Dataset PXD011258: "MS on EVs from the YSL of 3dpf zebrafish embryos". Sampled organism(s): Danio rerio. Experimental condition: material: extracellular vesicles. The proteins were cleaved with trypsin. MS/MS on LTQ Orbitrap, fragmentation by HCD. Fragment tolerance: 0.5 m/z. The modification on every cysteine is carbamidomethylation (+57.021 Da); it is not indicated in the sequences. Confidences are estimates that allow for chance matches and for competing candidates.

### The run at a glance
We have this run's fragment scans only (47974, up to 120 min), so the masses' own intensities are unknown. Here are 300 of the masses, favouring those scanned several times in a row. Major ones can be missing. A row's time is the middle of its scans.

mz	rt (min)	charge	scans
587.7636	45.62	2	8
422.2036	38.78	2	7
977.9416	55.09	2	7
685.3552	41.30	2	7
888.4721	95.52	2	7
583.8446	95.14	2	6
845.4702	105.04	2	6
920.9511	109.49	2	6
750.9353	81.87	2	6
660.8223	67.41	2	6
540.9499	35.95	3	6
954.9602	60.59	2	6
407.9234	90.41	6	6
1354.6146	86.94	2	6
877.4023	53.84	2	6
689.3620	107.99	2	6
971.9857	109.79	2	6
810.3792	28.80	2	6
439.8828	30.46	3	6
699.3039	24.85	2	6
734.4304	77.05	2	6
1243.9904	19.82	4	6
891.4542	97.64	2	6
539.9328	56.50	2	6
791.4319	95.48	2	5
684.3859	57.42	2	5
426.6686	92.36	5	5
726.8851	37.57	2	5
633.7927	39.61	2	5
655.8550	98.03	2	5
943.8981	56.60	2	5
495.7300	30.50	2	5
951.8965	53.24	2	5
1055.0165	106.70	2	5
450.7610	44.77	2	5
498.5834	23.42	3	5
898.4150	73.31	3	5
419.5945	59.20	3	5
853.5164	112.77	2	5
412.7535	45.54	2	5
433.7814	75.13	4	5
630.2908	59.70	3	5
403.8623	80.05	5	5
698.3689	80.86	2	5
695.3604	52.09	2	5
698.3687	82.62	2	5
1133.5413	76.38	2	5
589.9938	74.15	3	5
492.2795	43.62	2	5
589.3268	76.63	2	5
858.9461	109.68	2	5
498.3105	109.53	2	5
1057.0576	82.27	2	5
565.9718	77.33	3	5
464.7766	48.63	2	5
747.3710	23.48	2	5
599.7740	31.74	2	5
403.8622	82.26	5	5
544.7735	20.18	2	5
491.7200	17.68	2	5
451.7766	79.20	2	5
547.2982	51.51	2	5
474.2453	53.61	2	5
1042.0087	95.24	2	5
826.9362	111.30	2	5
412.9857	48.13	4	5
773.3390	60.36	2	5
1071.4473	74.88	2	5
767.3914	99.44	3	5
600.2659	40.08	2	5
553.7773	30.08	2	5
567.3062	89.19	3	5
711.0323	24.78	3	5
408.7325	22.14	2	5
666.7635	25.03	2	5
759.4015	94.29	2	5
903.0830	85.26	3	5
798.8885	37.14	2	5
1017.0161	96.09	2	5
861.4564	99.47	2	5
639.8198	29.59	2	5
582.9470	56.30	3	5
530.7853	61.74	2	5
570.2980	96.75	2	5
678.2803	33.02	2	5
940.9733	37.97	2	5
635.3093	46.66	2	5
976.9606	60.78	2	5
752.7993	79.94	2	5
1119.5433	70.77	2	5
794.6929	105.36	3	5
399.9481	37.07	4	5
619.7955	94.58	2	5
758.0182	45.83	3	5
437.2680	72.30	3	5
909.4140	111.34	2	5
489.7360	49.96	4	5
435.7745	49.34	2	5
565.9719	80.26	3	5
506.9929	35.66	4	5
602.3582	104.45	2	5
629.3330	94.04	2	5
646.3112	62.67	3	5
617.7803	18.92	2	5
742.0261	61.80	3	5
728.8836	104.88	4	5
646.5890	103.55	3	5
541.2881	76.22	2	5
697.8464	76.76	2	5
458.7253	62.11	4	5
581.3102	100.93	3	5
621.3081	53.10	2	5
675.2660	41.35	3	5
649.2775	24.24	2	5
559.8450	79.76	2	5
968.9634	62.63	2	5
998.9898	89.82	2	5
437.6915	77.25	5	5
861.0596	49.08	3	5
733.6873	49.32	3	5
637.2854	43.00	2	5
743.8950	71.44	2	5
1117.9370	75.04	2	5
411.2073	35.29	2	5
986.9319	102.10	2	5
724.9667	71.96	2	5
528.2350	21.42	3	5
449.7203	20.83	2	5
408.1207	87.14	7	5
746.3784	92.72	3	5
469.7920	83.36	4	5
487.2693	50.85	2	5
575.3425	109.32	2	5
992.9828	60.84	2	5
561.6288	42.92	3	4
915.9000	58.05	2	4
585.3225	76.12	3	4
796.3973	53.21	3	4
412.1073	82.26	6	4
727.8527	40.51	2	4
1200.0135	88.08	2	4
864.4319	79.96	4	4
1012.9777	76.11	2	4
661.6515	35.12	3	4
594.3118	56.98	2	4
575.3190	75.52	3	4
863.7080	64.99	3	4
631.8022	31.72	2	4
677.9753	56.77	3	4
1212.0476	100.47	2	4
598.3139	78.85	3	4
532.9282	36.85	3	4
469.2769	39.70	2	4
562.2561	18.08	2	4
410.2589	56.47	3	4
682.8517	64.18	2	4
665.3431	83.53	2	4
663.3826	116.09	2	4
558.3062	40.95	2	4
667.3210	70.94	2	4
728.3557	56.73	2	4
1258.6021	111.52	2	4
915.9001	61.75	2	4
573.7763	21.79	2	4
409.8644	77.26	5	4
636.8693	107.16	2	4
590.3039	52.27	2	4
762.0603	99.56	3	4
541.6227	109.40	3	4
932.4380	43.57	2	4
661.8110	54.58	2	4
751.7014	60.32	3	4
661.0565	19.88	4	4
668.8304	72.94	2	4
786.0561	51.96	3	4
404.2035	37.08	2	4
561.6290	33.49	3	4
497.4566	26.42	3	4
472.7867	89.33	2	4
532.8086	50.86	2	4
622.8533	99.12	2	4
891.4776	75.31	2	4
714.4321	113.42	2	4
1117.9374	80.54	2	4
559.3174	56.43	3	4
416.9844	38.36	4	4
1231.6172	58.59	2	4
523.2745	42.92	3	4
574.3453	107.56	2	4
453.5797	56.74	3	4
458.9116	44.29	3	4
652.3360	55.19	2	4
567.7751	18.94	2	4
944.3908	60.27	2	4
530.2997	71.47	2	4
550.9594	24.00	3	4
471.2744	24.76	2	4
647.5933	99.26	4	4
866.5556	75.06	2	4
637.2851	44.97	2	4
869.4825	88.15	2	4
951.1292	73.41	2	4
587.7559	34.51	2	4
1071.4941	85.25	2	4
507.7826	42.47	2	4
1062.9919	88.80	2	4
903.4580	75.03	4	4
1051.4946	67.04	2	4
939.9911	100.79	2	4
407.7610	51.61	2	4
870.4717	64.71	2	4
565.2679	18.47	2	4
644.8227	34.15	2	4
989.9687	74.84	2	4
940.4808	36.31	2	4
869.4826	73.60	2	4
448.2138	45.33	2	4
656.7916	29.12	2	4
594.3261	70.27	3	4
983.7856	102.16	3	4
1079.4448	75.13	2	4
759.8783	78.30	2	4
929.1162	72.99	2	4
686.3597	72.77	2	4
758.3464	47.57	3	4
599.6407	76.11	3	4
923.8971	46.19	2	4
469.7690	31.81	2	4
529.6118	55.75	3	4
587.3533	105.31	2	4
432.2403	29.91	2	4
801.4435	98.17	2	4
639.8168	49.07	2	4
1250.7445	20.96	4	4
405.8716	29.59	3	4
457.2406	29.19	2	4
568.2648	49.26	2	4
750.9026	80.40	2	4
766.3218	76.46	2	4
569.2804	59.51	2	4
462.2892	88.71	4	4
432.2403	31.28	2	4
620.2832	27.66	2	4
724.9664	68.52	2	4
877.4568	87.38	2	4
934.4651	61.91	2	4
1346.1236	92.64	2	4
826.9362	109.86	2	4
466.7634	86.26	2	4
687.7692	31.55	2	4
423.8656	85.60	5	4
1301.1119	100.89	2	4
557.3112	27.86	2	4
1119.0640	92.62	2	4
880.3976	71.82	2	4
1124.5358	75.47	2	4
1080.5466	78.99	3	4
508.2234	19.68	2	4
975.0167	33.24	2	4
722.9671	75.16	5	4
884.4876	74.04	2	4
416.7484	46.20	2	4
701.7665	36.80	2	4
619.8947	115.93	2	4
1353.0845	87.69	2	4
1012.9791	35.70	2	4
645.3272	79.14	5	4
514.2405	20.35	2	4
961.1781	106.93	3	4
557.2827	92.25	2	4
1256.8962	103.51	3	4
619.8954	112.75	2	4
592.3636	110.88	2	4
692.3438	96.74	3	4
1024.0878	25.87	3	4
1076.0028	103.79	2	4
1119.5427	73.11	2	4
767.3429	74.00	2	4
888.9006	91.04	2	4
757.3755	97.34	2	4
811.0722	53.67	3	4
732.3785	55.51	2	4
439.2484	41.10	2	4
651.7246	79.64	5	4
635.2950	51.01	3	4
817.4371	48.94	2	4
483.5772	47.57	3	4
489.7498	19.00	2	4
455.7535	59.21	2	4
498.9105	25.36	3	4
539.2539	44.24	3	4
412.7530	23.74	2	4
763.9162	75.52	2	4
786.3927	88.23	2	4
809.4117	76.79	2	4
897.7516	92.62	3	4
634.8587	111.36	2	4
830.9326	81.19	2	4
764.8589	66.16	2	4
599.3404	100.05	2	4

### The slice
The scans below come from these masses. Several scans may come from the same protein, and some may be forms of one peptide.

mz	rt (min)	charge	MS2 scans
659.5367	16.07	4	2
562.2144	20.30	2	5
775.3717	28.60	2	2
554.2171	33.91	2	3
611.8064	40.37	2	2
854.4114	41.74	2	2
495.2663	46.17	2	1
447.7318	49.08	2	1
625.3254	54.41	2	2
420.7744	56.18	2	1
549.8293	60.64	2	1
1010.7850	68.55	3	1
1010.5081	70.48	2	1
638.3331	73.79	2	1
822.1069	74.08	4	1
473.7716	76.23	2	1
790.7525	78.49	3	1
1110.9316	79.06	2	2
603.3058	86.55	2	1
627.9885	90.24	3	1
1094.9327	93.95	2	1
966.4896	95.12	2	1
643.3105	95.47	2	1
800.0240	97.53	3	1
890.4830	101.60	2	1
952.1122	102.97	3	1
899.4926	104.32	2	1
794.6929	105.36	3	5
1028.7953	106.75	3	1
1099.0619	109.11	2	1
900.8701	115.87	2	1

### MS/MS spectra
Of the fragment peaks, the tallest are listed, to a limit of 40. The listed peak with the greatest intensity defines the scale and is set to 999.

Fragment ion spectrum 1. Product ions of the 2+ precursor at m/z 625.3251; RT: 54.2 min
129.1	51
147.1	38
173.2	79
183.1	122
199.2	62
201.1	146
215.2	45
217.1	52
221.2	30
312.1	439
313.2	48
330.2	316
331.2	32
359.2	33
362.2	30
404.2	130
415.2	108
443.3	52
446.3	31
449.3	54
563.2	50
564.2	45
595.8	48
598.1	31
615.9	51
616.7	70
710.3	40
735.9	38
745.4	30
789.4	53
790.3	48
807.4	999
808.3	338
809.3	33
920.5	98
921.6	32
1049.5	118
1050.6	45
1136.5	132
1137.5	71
Fragment assignments: 807.4 y7, 312.1 b3-H2O, 808.3 y7 isotope, 330.2 b3, 201.1 b2, 1136.5 y10, 404.2 y7^2+, 183.1 b2-H2O, 1049.5 y9, 415.2 a4, 920.5 y8, 173.2 a2, 1137.5 y10 isotope, 449.3 y4, 789.4 y7-H2O, 443.3 b4, 129.1 y1-H2O, 563.2 y5, 1050.6 y9 isotope, 710.3 y6, 147.1 y1, 921.6 y8 isotope, 362.2 y3
Shortlist:
1. ISEIPFNSTNK [confident, 99%]

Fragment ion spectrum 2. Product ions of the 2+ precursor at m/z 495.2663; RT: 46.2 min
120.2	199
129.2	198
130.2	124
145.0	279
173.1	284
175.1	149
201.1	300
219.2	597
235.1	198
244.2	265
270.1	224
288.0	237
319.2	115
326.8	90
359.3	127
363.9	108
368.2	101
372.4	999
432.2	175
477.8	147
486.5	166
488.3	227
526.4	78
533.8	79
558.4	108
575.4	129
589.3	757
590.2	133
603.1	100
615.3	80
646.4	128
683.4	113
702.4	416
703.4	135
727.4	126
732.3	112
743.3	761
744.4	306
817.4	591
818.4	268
Fragment assignments: 589.3 y5, 817.4 y7, 702.4 y6, 173.1 b2, 145.0 a2, 818.4 y7 isotope, 288.0 b3, 488.3 y4, 270.1 b3-H2O, 486.5 prec-H2O^2+, 175.1 y1, 703.4 y6 isotope, 590.2 y5 isotope, 359.3 y3
Shortlist:
1. ATDLTEIAR [confident, 99%]

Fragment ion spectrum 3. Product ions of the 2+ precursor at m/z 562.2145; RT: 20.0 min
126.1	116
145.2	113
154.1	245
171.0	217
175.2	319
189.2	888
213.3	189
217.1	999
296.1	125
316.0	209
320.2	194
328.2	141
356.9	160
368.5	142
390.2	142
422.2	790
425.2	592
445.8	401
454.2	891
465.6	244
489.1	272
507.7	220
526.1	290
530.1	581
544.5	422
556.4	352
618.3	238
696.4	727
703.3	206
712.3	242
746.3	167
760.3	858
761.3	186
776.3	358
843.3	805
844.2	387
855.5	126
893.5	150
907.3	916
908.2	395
Fragment assignments: 217.1 b2, 907.3 y7, 454.2 y7^2+, 189.2 a2, 760.3 y6, 425.2 y3, 908.2 y7 isotope, 556.4 y4, 175.2 y1, 703.3 y5, 320.2 y2-H2O, 761.3 y6 isotope
Shortlist:
1. SEM[+15.9949]GM[+15.9949]MSYR [probable, 90%]
2. SEM[+15.9949]GMM[+15.9949]SYR [unlikely, 10%]
The doubt is over which residue is modified.

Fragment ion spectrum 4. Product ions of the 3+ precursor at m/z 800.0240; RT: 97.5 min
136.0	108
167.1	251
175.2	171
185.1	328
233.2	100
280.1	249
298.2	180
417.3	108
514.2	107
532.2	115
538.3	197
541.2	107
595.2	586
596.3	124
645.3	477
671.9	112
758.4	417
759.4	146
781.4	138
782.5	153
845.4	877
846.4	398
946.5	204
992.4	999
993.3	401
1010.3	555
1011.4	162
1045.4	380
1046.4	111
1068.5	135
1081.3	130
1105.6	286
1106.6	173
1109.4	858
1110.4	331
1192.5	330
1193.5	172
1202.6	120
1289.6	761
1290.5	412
Fragment assignments: 992.4 y8, 845.4 y7, 1109.4 b9, 1289.6 y11, 595.2 y5, 1010.3 b8, 645.3 y11^2+, 758.4 y6, 1290.5 y11 isotope, 993.3 y8 isotope, 846.4 y7 isotope, 1110.4 b9 isotope, 1192.5 y10, 1105.6 y9, 538.3 y4, 298.2 y5^2+, 1106.6 y9 isotope, 1193.5 y10 isotope, 175.2 y1, 1011.4 b8 isotope, 759.4 y6 isotope, 596.3 y5 isotope, 136.0 immonium Y
Shortlist:
1. KM[+15.9949]EIM[+15.9949]DDDVPSLFSYGFTDR [confident, 99%]

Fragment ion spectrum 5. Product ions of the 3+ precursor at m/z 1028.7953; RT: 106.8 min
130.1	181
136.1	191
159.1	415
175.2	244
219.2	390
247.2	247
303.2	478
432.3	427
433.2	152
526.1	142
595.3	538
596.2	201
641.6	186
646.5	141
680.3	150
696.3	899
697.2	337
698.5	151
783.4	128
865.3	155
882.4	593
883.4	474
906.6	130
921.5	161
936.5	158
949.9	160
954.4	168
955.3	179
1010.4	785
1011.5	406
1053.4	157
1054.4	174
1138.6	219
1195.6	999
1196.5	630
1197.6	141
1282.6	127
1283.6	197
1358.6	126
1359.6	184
Fragment assignments: 1195.6 y9, 696.3 y5, 1010.4 y7, 1196.5 y9 isotope, 882.4 y6, 595.3 y4, 303.2 y2, 432.3 y3, 159.1 immonium W, 1011.5 y7 isotope, 219.2 a2, 697.2 y5 isotope, 247.2 b2, 175.2 y1, 1138.6 y8, 596.2 y4 isotope, 136.1 immonium Y, 954.4 b7, 936.5 b15-H2O^2+ or b7-H2O, 1053.4 b8, 865.3 y6-NH3, 698.5 b11^2+, 1282.6 b10, 1358.6 y10
Shortlist:
1. VFWDDKYVNDLEDSYGQQWTYEQR [confident, 99%]

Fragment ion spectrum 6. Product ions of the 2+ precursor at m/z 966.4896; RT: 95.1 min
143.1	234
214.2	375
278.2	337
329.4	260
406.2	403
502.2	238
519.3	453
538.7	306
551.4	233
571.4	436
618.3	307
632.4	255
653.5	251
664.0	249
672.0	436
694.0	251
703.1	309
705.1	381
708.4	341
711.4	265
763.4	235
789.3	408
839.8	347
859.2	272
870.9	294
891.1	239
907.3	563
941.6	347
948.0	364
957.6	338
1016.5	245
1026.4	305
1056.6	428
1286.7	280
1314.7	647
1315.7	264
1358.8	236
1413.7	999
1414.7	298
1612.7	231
Fragment assignments: 1413.7 y13, 1314.7 y12, 519.3 b4, 571.4 y5, 1056.6 y10, 406.2 b3, 941.6 y9, 957.6 prec-H2O^2+, 278.2 b2, 618.3 b5, 1414.7 y13 isotope, 1315.7 y12 isotope, 329.4 y3, 653.5 y6-NH3, 502.2 b4-NH3
Shortlist:
1. NYQIVEEDASLVEIGPR [confident, 99%]

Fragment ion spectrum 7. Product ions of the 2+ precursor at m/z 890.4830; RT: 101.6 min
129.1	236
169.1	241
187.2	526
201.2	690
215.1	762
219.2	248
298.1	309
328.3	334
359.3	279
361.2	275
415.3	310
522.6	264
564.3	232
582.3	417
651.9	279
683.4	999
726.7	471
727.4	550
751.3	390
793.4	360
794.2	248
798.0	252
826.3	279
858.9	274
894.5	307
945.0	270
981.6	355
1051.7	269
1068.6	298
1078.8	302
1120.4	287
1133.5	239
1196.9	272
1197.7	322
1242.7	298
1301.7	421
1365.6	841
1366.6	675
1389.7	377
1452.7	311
Fragment assignments: 683.4 y12^2+, 1365.6 y12, 215.1 b2, 1366.6 y12 isotope, 727.4 y13^2+, 187.2 a2, 582.3 y5-H2O, 981.6 y8, 328.3 b3, 1197.7 y10, 1452.7 y13, 415.3 b4, 894.5 y7, 1068.6 y9, 359.3 y3, 129.1 y1-H2O
Shortlist:
1. TLISPAESSM[+15.9949]FQILVK [confident, 99%]

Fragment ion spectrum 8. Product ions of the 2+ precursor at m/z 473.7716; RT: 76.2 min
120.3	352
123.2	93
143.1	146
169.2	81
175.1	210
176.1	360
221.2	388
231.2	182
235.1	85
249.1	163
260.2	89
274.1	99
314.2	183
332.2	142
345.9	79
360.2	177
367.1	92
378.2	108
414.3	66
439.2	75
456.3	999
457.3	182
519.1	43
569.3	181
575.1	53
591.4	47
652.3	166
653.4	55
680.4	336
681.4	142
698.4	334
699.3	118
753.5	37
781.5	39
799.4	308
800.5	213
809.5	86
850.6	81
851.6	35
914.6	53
Fragment assignments: 456.3 y4, 221.2 a2, 698.4 y6, 799.4 y7, 175.1 y1, 457.3 y4 isotope, 231.2 b2-H2O, 569.3 y5, 360.2 b3-H2O, 249.1 b2, 699.3 y6 isotope, 378.2 b3, 439.2 y4-NH3, 781.5 y7-H2O
Shortlist:
1. FTELPLAR [confident, 99%]

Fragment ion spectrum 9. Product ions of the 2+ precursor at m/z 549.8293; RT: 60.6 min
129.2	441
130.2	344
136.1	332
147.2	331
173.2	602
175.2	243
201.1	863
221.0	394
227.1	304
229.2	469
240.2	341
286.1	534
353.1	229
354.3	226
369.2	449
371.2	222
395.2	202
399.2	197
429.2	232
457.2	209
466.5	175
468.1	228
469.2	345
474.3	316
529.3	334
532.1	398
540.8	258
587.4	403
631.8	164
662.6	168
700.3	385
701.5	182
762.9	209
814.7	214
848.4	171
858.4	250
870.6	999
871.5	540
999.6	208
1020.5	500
Fragment assignments: 870.6 y8, 201.1 a2, 871.5 y8 isotope, 286.1 b3, 229.2 b2, 129.2 y1-H2O, 587.4 y5, 700.3 y6, 147.2 y1, 474.3 y4, 540.8 prec-H2O^2+, 371.2 a4, 457.2 y4-NH3, 999.6 y9, 399.2 b4, 701.5 y6 isotope
Shortlist:
1. VEGLLLQAQK [confident, 99%]

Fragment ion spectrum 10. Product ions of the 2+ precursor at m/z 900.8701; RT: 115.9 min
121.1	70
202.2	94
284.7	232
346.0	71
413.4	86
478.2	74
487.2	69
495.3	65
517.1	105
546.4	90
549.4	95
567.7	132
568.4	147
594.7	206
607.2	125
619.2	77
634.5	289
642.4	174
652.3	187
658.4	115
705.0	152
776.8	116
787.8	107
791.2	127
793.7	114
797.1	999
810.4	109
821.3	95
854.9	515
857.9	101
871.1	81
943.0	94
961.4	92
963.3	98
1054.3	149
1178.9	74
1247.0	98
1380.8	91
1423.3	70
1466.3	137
Fragment assignments: no ion series assigned
Shortlist: unidentified

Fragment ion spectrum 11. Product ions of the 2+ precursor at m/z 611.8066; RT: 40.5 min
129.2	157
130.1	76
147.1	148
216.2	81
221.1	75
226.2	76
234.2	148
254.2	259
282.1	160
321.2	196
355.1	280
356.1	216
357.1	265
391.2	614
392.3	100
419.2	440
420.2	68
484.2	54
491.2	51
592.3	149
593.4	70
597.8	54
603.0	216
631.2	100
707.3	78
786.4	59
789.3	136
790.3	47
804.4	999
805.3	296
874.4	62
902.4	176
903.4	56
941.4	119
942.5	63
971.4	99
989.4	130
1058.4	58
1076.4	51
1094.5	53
Fragment assignments: 804.4 y8, 391.2 a3, 419.2 b3, 805.3 y8 isotope, 603.0 prec-H2O^2+, 321.2 y3, 902.4 b8, 129.2 y1-H2O, 592.3 y6, 147.1 y1, 234.2 y2, 989.4 b9, 631.2 b5, 971.4 b9-H2O, 216.2 y2-H2O, 593.4 y6 isotope, 420.2 b3 isotope, 874.4 a8, 786.4 y8-H2O, 1058.4 b10-H2O, 903.4 b8 isotope, 1076.4 b10
Shortlist:
1. DFRDPLTGSSK [likely, 80%]
2. DFRPDLTGSSK [unlikely, 15%]
The order of two neighbouring residues is in doubt.

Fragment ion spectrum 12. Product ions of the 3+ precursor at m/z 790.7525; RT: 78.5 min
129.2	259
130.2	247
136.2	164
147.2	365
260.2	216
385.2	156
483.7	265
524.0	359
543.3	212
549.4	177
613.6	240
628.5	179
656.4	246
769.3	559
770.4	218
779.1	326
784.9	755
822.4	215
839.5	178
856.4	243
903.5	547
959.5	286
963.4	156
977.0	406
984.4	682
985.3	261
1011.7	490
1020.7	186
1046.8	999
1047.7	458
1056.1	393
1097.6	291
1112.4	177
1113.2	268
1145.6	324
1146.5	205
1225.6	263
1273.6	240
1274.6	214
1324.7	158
Fragment assignments: 784.9 prec-H2O^3+, 984.4 b8, 769.3 b6, 903.5 b15^2+, 1011.7 b17-H2O^2+, 977.0 b16^2+, 1056.1 b18^2+, 147.2 y1, 524.0 y9^2+, 1145.6 y10, 1097.6 b9, 959.5 y8, 1225.6 b10, 985.3 b8 isotope, 656.4 b5, 856.4 b7, 1273.6 y11, 613.6 b10^2+, 770.4 b6 isotope, 260.2 y2, 822.4 y7, 1274.6 y11 isotope, 543.3 b4, 1146.5 y10 isotope, 1020.7 b17^2+, 628.5 y11-H2O^2+, 1112.4 b19^2+, 549.4 b9^2+, 1324.7 b11, 385.2 b6^2+
Shortlist:
1. RQEELLSQIQVSHQEFSALK [confident, 99%]

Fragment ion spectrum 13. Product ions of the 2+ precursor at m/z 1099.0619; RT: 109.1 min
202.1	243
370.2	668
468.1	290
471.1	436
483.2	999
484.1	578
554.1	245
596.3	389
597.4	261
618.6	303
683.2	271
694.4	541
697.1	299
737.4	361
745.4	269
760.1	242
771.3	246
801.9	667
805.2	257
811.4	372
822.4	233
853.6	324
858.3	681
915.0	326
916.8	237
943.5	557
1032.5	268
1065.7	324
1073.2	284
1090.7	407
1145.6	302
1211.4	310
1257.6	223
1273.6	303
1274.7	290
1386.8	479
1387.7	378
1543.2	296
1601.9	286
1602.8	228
Against scan 12, this peptide measures about 173.13 Da lighter. Shared peaks include scan 12's y7, y10 and y11. Shifted by that mass: scan 12's b4 to 370.2 (b3 here), b5 to 483.2 (b4 here), b6 to 596.3 (b5 here), b7 to 683.2 (b6 here), b8 to 811.4 (b7 here).
Fragment assignments: 483.2 b4, 858.3 y15^2+, 370.2 b3, 801.9 y14^2+, 694.4 y6, 1386.8 y12, 596.3 b5, 1387.7 y12 isotope, 811.4 b7, 1273.6 y11, 1145.6 y10, 1274.7 y11 isotope, 1601.9 y14, 683.2 b6, 822.4 y7, 1602.8 y14 isotope
Shortlist:
1. [-17.0265]-QEELLSQIQVSHQEFSALK [confident, 99%]

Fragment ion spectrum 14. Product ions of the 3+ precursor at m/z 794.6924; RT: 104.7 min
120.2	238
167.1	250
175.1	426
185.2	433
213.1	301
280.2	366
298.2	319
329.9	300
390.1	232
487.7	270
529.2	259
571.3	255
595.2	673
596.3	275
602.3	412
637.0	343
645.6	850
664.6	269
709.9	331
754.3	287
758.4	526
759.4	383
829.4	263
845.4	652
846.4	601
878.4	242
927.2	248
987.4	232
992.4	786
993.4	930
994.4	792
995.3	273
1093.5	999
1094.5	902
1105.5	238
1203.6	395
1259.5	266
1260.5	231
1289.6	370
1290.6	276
Fragment assignments: 1093.5 b9, 645.6 y11^2+, 992.4 y8, 595.2 y5, 845.4 y7, 758.4 y6, 175.1 y1, 1289.6 y11, 298.2 y5^2+, 1290.6 y11 isotope, 596.3 y5 isotope, 1259.5 b11-H2O, 120.2 immonium F, 1105.5 y9, 987.4 b17-H2O^2+, 1260.5 b11-H2O isotope
Shortlist:
1. KMEIM[+15.9949]DDDVPSLFSYGFTDR [possible, 50%]
2. KM[+15.9949]EIMDDDVPSLFSYGFTDR [possible, 40%]
The doubt is over which residue is modified.

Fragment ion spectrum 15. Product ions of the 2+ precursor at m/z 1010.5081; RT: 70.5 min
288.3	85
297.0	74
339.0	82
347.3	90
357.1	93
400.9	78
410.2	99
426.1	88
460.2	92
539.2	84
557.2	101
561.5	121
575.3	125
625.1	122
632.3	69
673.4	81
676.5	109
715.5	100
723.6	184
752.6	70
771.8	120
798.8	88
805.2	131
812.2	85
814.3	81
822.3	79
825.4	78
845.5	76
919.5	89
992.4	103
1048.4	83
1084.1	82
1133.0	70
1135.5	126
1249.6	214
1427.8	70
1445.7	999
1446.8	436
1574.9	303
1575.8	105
Fragment assignments: 1445.7 y14, 1446.8 y14 isotope, 1574.9 y15, 1249.6 y12, 723.6 y14^2+, 575.3 b6, 561.5 y5, 1575.8 y15 isotope, 557.2 b6-H2O, 357.1 b4-H2O, 347.3 y3, 919.5 y9, 288.3 b3, 1427.8 y14-H2O, 632.3 y6
Shortlist:
1. SSISAEPVNSESEAATLSLK [confident, 99%]

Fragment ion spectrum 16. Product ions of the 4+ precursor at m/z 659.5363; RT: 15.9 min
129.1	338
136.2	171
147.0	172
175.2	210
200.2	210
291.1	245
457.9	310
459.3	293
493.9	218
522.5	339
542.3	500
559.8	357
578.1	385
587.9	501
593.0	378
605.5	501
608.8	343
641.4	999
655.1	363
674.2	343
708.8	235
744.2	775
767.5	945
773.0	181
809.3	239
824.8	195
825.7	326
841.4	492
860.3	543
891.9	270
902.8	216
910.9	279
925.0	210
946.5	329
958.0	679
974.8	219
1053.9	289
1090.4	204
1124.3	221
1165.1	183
Fragment assignments: 767.5 y15^2+, 744.2 b8, 860.3 y17^2+, 655.1 prec-H2O^4+, 674.2 y13^2+, 129.1 b3^2+ or y1-H2O, 946.5 y19^2+, 910.9 y18^2+, 809.3 b17^2+, 200.2 b2, 1090.4 y11, 824.8 y16^2+, 147.0 y1
Shortlist:
1. KAGGDGEEATADGEEQAKDGEAGEGEK [confident, 99%]

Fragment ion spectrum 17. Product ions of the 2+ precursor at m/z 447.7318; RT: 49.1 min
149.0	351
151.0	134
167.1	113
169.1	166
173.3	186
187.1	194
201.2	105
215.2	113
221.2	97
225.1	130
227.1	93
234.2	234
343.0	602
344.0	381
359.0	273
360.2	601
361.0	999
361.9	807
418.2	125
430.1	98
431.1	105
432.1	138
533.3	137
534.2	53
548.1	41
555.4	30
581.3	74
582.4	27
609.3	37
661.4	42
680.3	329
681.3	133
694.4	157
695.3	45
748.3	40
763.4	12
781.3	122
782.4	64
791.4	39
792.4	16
Fragment assignments: 680.3 y6, 234.2 y2, 187.1 a2, 533.3 y5, 681.3 y6 isotope, 418.2 y4, 781.3 y7, 215.2 b2, 782.4 y7 isotope, 534.2 y5 isotope, 661.4 b6, 548.1 b5, 748.3 b7, 763.4 y7-H2O
Shortlist:
1. [+42.0106]-ATFDAISK [probable, 90%]

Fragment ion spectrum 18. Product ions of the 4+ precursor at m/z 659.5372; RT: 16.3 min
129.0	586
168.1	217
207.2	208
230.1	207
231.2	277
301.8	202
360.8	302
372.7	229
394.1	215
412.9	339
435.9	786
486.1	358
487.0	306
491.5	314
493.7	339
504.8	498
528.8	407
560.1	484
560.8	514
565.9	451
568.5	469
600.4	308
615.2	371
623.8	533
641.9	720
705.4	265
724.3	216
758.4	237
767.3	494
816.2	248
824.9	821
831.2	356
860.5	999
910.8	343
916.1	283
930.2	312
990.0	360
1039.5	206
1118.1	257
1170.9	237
Same precursor as scan 16 and at about the same time. Recurring here: that scan's y15^2+, y16^2+, y17^2+ and y18^2+.
Fragment assignments: 860.5 y17^2+, 824.9 y16^2+, 129.0 y1-H2O or b3^2+, 767.3 y15^2+, 615.2 b7, 486.1 b6, 910.8 y18^2+, 930.2 b19^2+, 816.2 y16-H2O^2+ or y16-NH3^2+, 758.4 y8-H2O or y15-H2O^2+, 372.7 b8^2+
Shortlist:
1. KAGGDGEEATADGEEQAKDGEAGEGEK [probable, 90%]

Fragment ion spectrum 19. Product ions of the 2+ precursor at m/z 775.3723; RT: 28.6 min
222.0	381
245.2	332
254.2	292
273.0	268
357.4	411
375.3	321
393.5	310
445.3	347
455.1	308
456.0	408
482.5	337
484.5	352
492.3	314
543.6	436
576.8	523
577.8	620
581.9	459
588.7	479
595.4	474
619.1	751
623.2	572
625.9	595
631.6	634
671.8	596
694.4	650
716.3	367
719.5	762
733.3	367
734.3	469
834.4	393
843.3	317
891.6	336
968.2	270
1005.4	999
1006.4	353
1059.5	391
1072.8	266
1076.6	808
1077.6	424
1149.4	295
Fragment assignments: 1005.4 y10, 1076.6 y11, 719.5 y7, 1077.6 y11 isotope, 834.4 y8, 716.3 b8, 1006.4 y10 isotope, 891.6 y9, 375.3 b4
Shortlist:
1. SATDVANGDTPSTSVK [probable, 90%]

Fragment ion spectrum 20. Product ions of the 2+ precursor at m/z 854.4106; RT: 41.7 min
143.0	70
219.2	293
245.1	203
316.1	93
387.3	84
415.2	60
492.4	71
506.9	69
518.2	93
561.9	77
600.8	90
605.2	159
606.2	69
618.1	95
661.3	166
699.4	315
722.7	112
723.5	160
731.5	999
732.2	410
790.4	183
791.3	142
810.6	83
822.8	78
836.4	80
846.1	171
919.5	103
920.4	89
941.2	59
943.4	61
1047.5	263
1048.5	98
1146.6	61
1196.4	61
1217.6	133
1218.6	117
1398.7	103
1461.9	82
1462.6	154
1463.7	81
Fragment assignments: 731.5 y14^2+, 219.2 a2, 1047.5 y10, 245.1 y2-NH3, 661.3 b6, 605.2 y6, 791.3 y8, 1217.6 y12, 1218.6 y12 isotope, 919.5 y9, 1048.5 y10 isotope, 518.2 y5, 316.1 a3, 387.3 y8-H2O^2+, 606.2 y6 isotope, 1146.6 y11
Shortlist:
1. M[+15.9949]VPM[+15.9949]AVQQSVSAANSR [confident, 99%]

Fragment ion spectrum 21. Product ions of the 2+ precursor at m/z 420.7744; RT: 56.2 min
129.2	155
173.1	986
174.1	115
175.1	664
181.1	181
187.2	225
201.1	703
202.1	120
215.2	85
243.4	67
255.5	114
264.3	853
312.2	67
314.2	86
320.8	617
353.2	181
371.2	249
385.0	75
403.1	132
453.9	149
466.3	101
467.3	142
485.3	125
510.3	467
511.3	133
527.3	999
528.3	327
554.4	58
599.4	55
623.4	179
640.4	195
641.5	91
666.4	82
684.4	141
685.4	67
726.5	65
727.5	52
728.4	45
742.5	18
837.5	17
Fragment assignments: 527.3 y4, 173.1 a2, 264.3 y4^2+, 201.1 b2, 175.1 y1, 320.8 y5^2+, 510.3 b5, 528.3 y4 isotope, 640.4 y5, 623.4 y5-NH3, 511.3 b5 isotope, 641.5 y5 isotope, 314.2 b3, 666.4 b6
Shortlist:
1. SIIPVRR [probable, 90%]

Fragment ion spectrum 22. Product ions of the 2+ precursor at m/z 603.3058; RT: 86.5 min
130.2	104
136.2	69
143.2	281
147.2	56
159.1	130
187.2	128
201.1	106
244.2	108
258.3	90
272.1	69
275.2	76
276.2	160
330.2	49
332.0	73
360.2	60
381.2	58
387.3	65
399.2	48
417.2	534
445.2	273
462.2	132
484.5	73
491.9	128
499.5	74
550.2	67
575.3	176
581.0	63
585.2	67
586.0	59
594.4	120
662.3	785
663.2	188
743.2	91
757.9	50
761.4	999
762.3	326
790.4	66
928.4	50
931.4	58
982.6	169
Fragment assignments: 761.4 y7, 662.3 y6, 417.2 a4, 762.3 y7 isotope, 445.2 b4, 663.2 y6 isotope, 575.3 y5, 276.2 y2, 462.2 y4, 594.4 prec-H2O^2+, 275.2 b2, 332.0 b3, 136.2 immonium Y, 387.3 y3-H2O, 381.2 y7^2+, 931.4 y9, 147.2 y1
Shortlist:
1. [-17.0265]-QYGIVSIGEEK [confident, 99%]

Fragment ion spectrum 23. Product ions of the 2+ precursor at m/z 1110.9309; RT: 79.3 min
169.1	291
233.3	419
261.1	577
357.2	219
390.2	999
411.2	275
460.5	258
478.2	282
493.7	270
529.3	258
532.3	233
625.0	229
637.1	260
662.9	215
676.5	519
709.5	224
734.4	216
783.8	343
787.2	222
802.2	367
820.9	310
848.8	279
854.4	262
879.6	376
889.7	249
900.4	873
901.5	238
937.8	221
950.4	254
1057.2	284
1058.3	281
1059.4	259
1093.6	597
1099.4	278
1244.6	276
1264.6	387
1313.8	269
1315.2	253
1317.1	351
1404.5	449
Fragment assignments: 390.2 b3, 900.4 y7, 261.1 b2, 1404.5 y11, 233.3 a2, 478.2 y4, 1244.6 y10, 901.5 y7 isotope
Shortlist:
1. M[+15.9949]IEINAECMNVCDM[+15.9949]GMDR [likely, 80%]
2. M[+15.9949]IEINAECMNVCDMGM[+15.9949]DR [unlikely, 10%]
The doubt is over which residue is modified.

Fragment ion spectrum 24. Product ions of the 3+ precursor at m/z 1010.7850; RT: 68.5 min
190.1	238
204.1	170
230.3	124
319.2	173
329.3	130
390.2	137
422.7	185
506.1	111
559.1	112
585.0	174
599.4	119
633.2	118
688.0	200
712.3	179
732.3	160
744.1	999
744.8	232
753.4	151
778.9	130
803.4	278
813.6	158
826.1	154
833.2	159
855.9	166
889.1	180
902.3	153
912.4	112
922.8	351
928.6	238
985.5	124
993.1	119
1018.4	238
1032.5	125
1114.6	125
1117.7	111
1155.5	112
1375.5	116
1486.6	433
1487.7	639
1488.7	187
Fragment assignments: 744.1 y13^2+, 1486.6 y13, 803.4 y7, 1018.4 b8, 190.1 b1, 688.0 b11^2+, 889.1 b7, 319.2 b2, 732.3 y6, 902.3 y8, 390.2 b3, 1114.6 b19^2+, 1117.7 b9
Shortlist:
1. [+42.0106]-M[+15.9949]EAEQNQEVQEAVPETQEVAAQQEEK [probable, 90%]

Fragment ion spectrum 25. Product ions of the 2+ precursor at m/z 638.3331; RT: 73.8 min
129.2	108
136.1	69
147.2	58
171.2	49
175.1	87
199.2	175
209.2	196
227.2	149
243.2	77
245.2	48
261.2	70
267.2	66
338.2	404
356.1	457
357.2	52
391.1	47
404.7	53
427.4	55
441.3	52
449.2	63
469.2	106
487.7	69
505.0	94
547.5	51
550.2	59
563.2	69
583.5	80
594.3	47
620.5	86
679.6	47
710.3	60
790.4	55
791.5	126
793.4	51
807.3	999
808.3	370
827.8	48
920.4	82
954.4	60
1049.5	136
Relative to scan 1, this peptide measures about 26.02 Da heavier. The peaks in common include scan 1's y1, y4, y5, y6, y7, y8 and y9. Moved by the same mass: that scan's b2 to 227.2, b3 to 356.1, b4 to 469.2.
Fragment assignments: 807.3 y7, 356.1 b3, 338.2 b3-H2O, 808.3 y7 isotope, 209.2 b2-H2O, 199.2 a2, 227.2 b2, 1049.5 y9, 469.2 b4, 920.4 y8, 243.2 y2-H2O, 261.2 y2, 563.2 y5, 449.2 y4, 710.3 y6, 147.2 y1, 790.4 y7-NH3, 441.3 a4, 357.2 b3 isotope
Shortlist:
1. [+26.0157]-ISEIPFNSTNK [probable, 85%]

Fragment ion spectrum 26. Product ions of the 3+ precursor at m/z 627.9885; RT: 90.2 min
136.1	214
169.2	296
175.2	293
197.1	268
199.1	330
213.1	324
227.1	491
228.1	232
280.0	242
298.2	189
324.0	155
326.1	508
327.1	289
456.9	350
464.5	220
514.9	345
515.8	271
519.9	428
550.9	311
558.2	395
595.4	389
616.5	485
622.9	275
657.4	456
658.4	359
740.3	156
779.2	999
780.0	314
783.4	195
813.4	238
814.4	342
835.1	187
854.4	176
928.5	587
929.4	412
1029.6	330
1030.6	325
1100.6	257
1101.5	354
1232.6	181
Fragment assignments: 779.2 y14^2+, 928.5 y8, 326.1 b3, 616.5 y11^2+, 657.4 y5, 519.9 y14^3+, 929.4 y8 isotope, 558.2 y4, 595.4 y16^3+, 1029.6 y9, 550.9 y10^2+, 169.2 a2, 175.2 y1, 197.1 b2, 1100.6 y10, 280.0 y4^2+, 813.4 y7, 464.5 y8^2+, 298.2 a3, 854.4 b16^2+
Shortlist:
1. VPEPDIMATN[+0.9840]GVVHFVR [probable, 90%]

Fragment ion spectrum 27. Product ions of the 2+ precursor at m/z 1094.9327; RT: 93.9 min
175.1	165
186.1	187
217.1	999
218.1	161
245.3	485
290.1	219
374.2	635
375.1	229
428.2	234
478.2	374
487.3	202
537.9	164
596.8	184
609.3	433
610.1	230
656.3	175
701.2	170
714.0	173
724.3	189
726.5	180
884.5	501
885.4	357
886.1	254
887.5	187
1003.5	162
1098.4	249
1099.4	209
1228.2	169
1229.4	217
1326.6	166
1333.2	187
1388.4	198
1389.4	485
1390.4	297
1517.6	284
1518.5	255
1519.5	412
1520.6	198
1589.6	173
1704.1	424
Fragment assignments: 217.1 a2, 374.2 b3, 884.5 y7, 245.3 b2, 609.3 y5, 478.2 y4, 885.4 y7 isotope, 1517.6 y12, 1518.5 y12 isotope, 610.1 y5 isotope, 375.1 b3 isotope, 290.1 y2, 487.3 b4, 1388.4 y11, 724.3 y6, 175.1 y1
Shortlist:
1. MIEINAECMNVCDMGMDR [confident, 99%]

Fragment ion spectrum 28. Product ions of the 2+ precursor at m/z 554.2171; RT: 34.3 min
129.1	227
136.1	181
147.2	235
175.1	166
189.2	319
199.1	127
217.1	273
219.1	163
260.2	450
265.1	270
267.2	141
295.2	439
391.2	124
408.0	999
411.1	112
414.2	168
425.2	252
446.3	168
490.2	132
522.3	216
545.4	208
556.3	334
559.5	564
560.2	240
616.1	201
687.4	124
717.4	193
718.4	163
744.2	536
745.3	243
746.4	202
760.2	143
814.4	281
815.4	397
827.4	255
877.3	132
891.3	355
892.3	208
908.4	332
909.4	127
Compared with scan 3, this peptide measures about 15.99 Da lighter. Shared peaks include scan 3's b2, y1, y3 and y4. Moved by the same mass, divided by the ion's charge: scan 3's y5 to 687.4, y6 to 744.2, y7 to 891.3, y7^2+ to 446.3.
Fragment assignments: 744.2 y6, 891.3 y7, 556.3 y4, 189.2 a2, 217.1 b2, 425.2 y3, 745.3 y6 isotope, 545.4 prec-H2O^2+, 892.3 y7 isotope, 136.1 immonium Y, 446.3 y7^2+, 175.1 y1, 199.1 b2-H2O, 687.4 y5
Shortlist:
1. SEM[+15.9949]GMMSYR [probable, 95%]

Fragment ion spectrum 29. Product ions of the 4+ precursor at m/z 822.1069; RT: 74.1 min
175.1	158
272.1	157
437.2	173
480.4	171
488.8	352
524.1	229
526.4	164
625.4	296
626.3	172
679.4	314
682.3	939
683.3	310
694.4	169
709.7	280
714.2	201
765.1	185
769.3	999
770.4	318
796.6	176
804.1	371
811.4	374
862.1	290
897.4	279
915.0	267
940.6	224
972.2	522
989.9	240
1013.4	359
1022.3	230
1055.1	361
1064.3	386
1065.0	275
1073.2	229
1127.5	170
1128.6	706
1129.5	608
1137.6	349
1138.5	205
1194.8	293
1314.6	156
Fragment assignments: 769.3 y7, 682.3 y6, 1128.6 b19-H2O^2+, 972.2 b16^2+, 1013.4 b17-H2O^2+, 1137.6 b19^2+, 770.4 y7 isotope, 679.4 y18^3+, 683.3 y6 isotope, 625.4 y5, 1194.8 b20^2+, 897.4 y8, 1022.3 b17^2+, 524.1 y4, 1073.2 b18^2+, 765.1 y14^2+, 437.2 y3, 175.1 y1, 272.1 y2-H2O
Shortlist:
1. MTVAHM[+15.9949]WFDNQIHEADTTENQSGTSFDR picked at isotope +1 [possible, 45%]
2. MTVAHMW[+15.9949]FDNQIHEADTTENQSGTSFDR picked at isotope +1 [unlikely, 20%]
3. M[+15.9949]TVAHMWFDNQIHEADTTENQSGTSFDR picked at isotope +1 [unlikely, 20%]
The doubt is over which residue is modified.

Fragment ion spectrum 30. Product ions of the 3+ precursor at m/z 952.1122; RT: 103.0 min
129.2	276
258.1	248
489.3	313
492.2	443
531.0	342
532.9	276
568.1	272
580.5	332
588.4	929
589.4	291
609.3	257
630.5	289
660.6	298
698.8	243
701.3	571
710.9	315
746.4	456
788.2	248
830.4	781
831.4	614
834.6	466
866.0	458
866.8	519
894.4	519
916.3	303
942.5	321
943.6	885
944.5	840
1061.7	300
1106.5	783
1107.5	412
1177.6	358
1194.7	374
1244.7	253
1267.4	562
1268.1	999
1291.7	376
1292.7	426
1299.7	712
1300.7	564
Fragment assignments: 588.4 y6, 943.6 y9, 1106.5 y10, 830.4 y8, 701.3 y7, 1107.5 y10 isotope, 1291.7 y12, 1177.6 y11, 589.4 y6 isotope, 609.3 b10^2+, 258.1 b2
Shortlist:
1. EQPLDDEM[+15.9949]KDAFQNAYLELGGLGER [probable, 90%]

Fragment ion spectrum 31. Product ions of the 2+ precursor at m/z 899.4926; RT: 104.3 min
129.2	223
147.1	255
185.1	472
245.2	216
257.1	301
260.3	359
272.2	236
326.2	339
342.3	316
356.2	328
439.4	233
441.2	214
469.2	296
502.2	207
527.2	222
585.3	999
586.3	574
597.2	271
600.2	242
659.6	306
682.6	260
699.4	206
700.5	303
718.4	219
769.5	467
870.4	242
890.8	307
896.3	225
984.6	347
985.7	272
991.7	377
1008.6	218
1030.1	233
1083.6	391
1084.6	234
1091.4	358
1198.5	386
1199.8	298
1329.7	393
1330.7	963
Fragment assignments: 585.3 y5, 185.1 b2, 769.5 y7, 1329.7 y12, 1083.6 y10, 1198.5 y11, 260.3 y2, 984.6 y9, 890.8 prec-H2O^2+, 469.2 b6, 985.7 y9 isotope, 147.1 y1, 600.2 b7 or y11^2+, 870.4 y8, 1084.6 y10 isotope, 129.2 y1-H2O, 441.2 a6
Shortlist:
1. IAAGGVMDVNTALPEVLK [confident, 99%]

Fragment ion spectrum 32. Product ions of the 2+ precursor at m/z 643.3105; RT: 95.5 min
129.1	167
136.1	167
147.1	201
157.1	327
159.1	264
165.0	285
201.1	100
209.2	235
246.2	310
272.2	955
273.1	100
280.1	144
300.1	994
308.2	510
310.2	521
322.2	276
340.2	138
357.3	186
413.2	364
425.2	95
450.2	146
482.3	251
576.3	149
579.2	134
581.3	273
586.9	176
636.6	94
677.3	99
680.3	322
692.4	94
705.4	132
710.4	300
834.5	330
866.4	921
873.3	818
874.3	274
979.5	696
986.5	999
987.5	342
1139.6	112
Fragment assignments: 986.5 y8, 300.1 b2, 272.2 a2, 873.3 y7, 310.2 y2, 413.2 b3, 987.5 y8 isotope, 710.4 y6, 874.3 y7 isotope, 581.3 y5, 482.3 y4, 147.1 y1, 129.1 y1-H2O, 136.1 immonium Y, 576.3 b4, 705.4 b5, 677.3 a5, 425.2 y3, 692.4 y6-H2O
Shortlist:
1. [+26.0157]-ICLYEVGDYK [probable, 90%]

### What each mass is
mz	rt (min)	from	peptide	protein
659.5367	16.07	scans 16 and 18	KAGGDGEEATADGEEQAKDGEAGEGEK	hp1bp3
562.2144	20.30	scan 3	SEM[+15.9949]GM[+15.9949]MSYR (site uncertain)	crybb1l1
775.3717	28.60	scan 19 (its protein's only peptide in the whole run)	SATDVANGDTPSTSVK	micall1a (rests on one peptide)
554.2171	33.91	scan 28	SEM[+15.9949]GMMSYR	crybb1l1
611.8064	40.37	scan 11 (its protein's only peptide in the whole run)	DFRDPLTGSSK (uncertain)	cdhr5-rs, if the peptide is right (rests on one peptide)
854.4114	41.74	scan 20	M[+15.9949]VPM[+15.9949]AVQQSVSAANSR	pdcd6ip
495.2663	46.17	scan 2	ATDLTEIAR	rpe65b (or a close relative)
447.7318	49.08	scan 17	[+42.0106]-ATFDAISK	rps2
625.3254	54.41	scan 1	ISEIPFNSTNK	atp1a1a.1
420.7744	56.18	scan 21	SIIPVRR	rps2
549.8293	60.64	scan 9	VEGLLLQAQK	parp4
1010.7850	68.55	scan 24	[+42.0106]-M[+15.9949]EAEQNQEVQEAVPETQEVAAQQEEK	cnp
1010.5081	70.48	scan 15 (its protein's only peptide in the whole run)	SSISAEPVNSESEAATLSLK	cldc1 (rests on one peptide)
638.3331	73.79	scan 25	[+26.0157]-ISEIPFNSTNK	atp1a1a.1
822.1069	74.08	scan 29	MTVAHM[+15.9949]WFDNQIHEADTTENQSGTSFDR picked at isotope +1 (site uncertain)	atp1a1a.1
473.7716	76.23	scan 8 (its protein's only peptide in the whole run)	FTELPLAR	cicb (rests on one peptide)
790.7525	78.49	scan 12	RQEELLSQIQVSHQEFSALK	pdcd6ip
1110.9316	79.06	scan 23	M[+15.9949]IEINAECMNVCDM[+15.9949]GMDR (site uncertain)	crybb1l1
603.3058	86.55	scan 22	[-17.0265]-QYGIVSIGEEK	gpm6ab
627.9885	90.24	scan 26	VPEPDIMATN[+0.9840]GVVHFVR	postnb
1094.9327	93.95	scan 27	MIEINAECMNVCDMGMDR	crybb1l1
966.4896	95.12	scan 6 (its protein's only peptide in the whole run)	NYQIVEEDASLVEIGPR	bxdc2 (rests on one peptide)
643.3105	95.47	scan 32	[+26.0157]-ICLYEVGDYK	crybb1l1
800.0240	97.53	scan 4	KM[+15.9949]EIM[+15.9949]DDDVPSLFSYGFTDR	crybb1l1
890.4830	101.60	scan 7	TLISPAESSM[+15.9949]FQILVK	postnb
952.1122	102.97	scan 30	EQPLDDEM[+15.9949]KDAFQNAYLELGGLGER	atp1a1a.1
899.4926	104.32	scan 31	IAAGGVMDVNTALPEVLK	rps12
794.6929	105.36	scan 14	KMEIM[+15.9949]DDDVPSLFSYGFTDR (site uncertain)	crybb1l1
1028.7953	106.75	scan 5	VFWDDKYVNDLEDSYGQQWTYEQR	atp1a1a.1
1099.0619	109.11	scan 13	[-17.0265]-QEELLSQIQVSHQEFSALK	pdcd6ip
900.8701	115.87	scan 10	unknown	-

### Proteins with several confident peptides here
- Scans 1, 5, 25, 29 and 30: 4 peptides of Sodium/potassium-transporting ATPase subunit alpha (atp1a1a.1, Q9DGL6). These scans cover residues 389-416, 480-490, 532-556 and 893-916 of its 1028 residues.
- Scans 3, 4, 14, 23, 27, 28 and 32: 4 peptides of Beta-crystallin B1 (crybb1l1, E7F8M1). These scans cover residues 23-31, 44-61, 122-131 and 134-153 of its 219 residues.
- Scans 7 and 26: 2 peptides of Periostin (postnb, A0A0R4IS83). These scans cover residues 490-505 and 609-625 of its 797 residues.
- Scans 12, 13 and 20: 3 peptides of Programmed cell death 6-interacting protein (pdcd6ip, A0A8M2B6D5). These scans cover residues 360-375 and 623-642 of its 871 residues.
- Scans 17 and 21: 2 peptides of Small ribosomal subunit protein uS5 (rps2, Q6NWC3). These scans cover residues 147-153 and 225-232 of its 280 residues.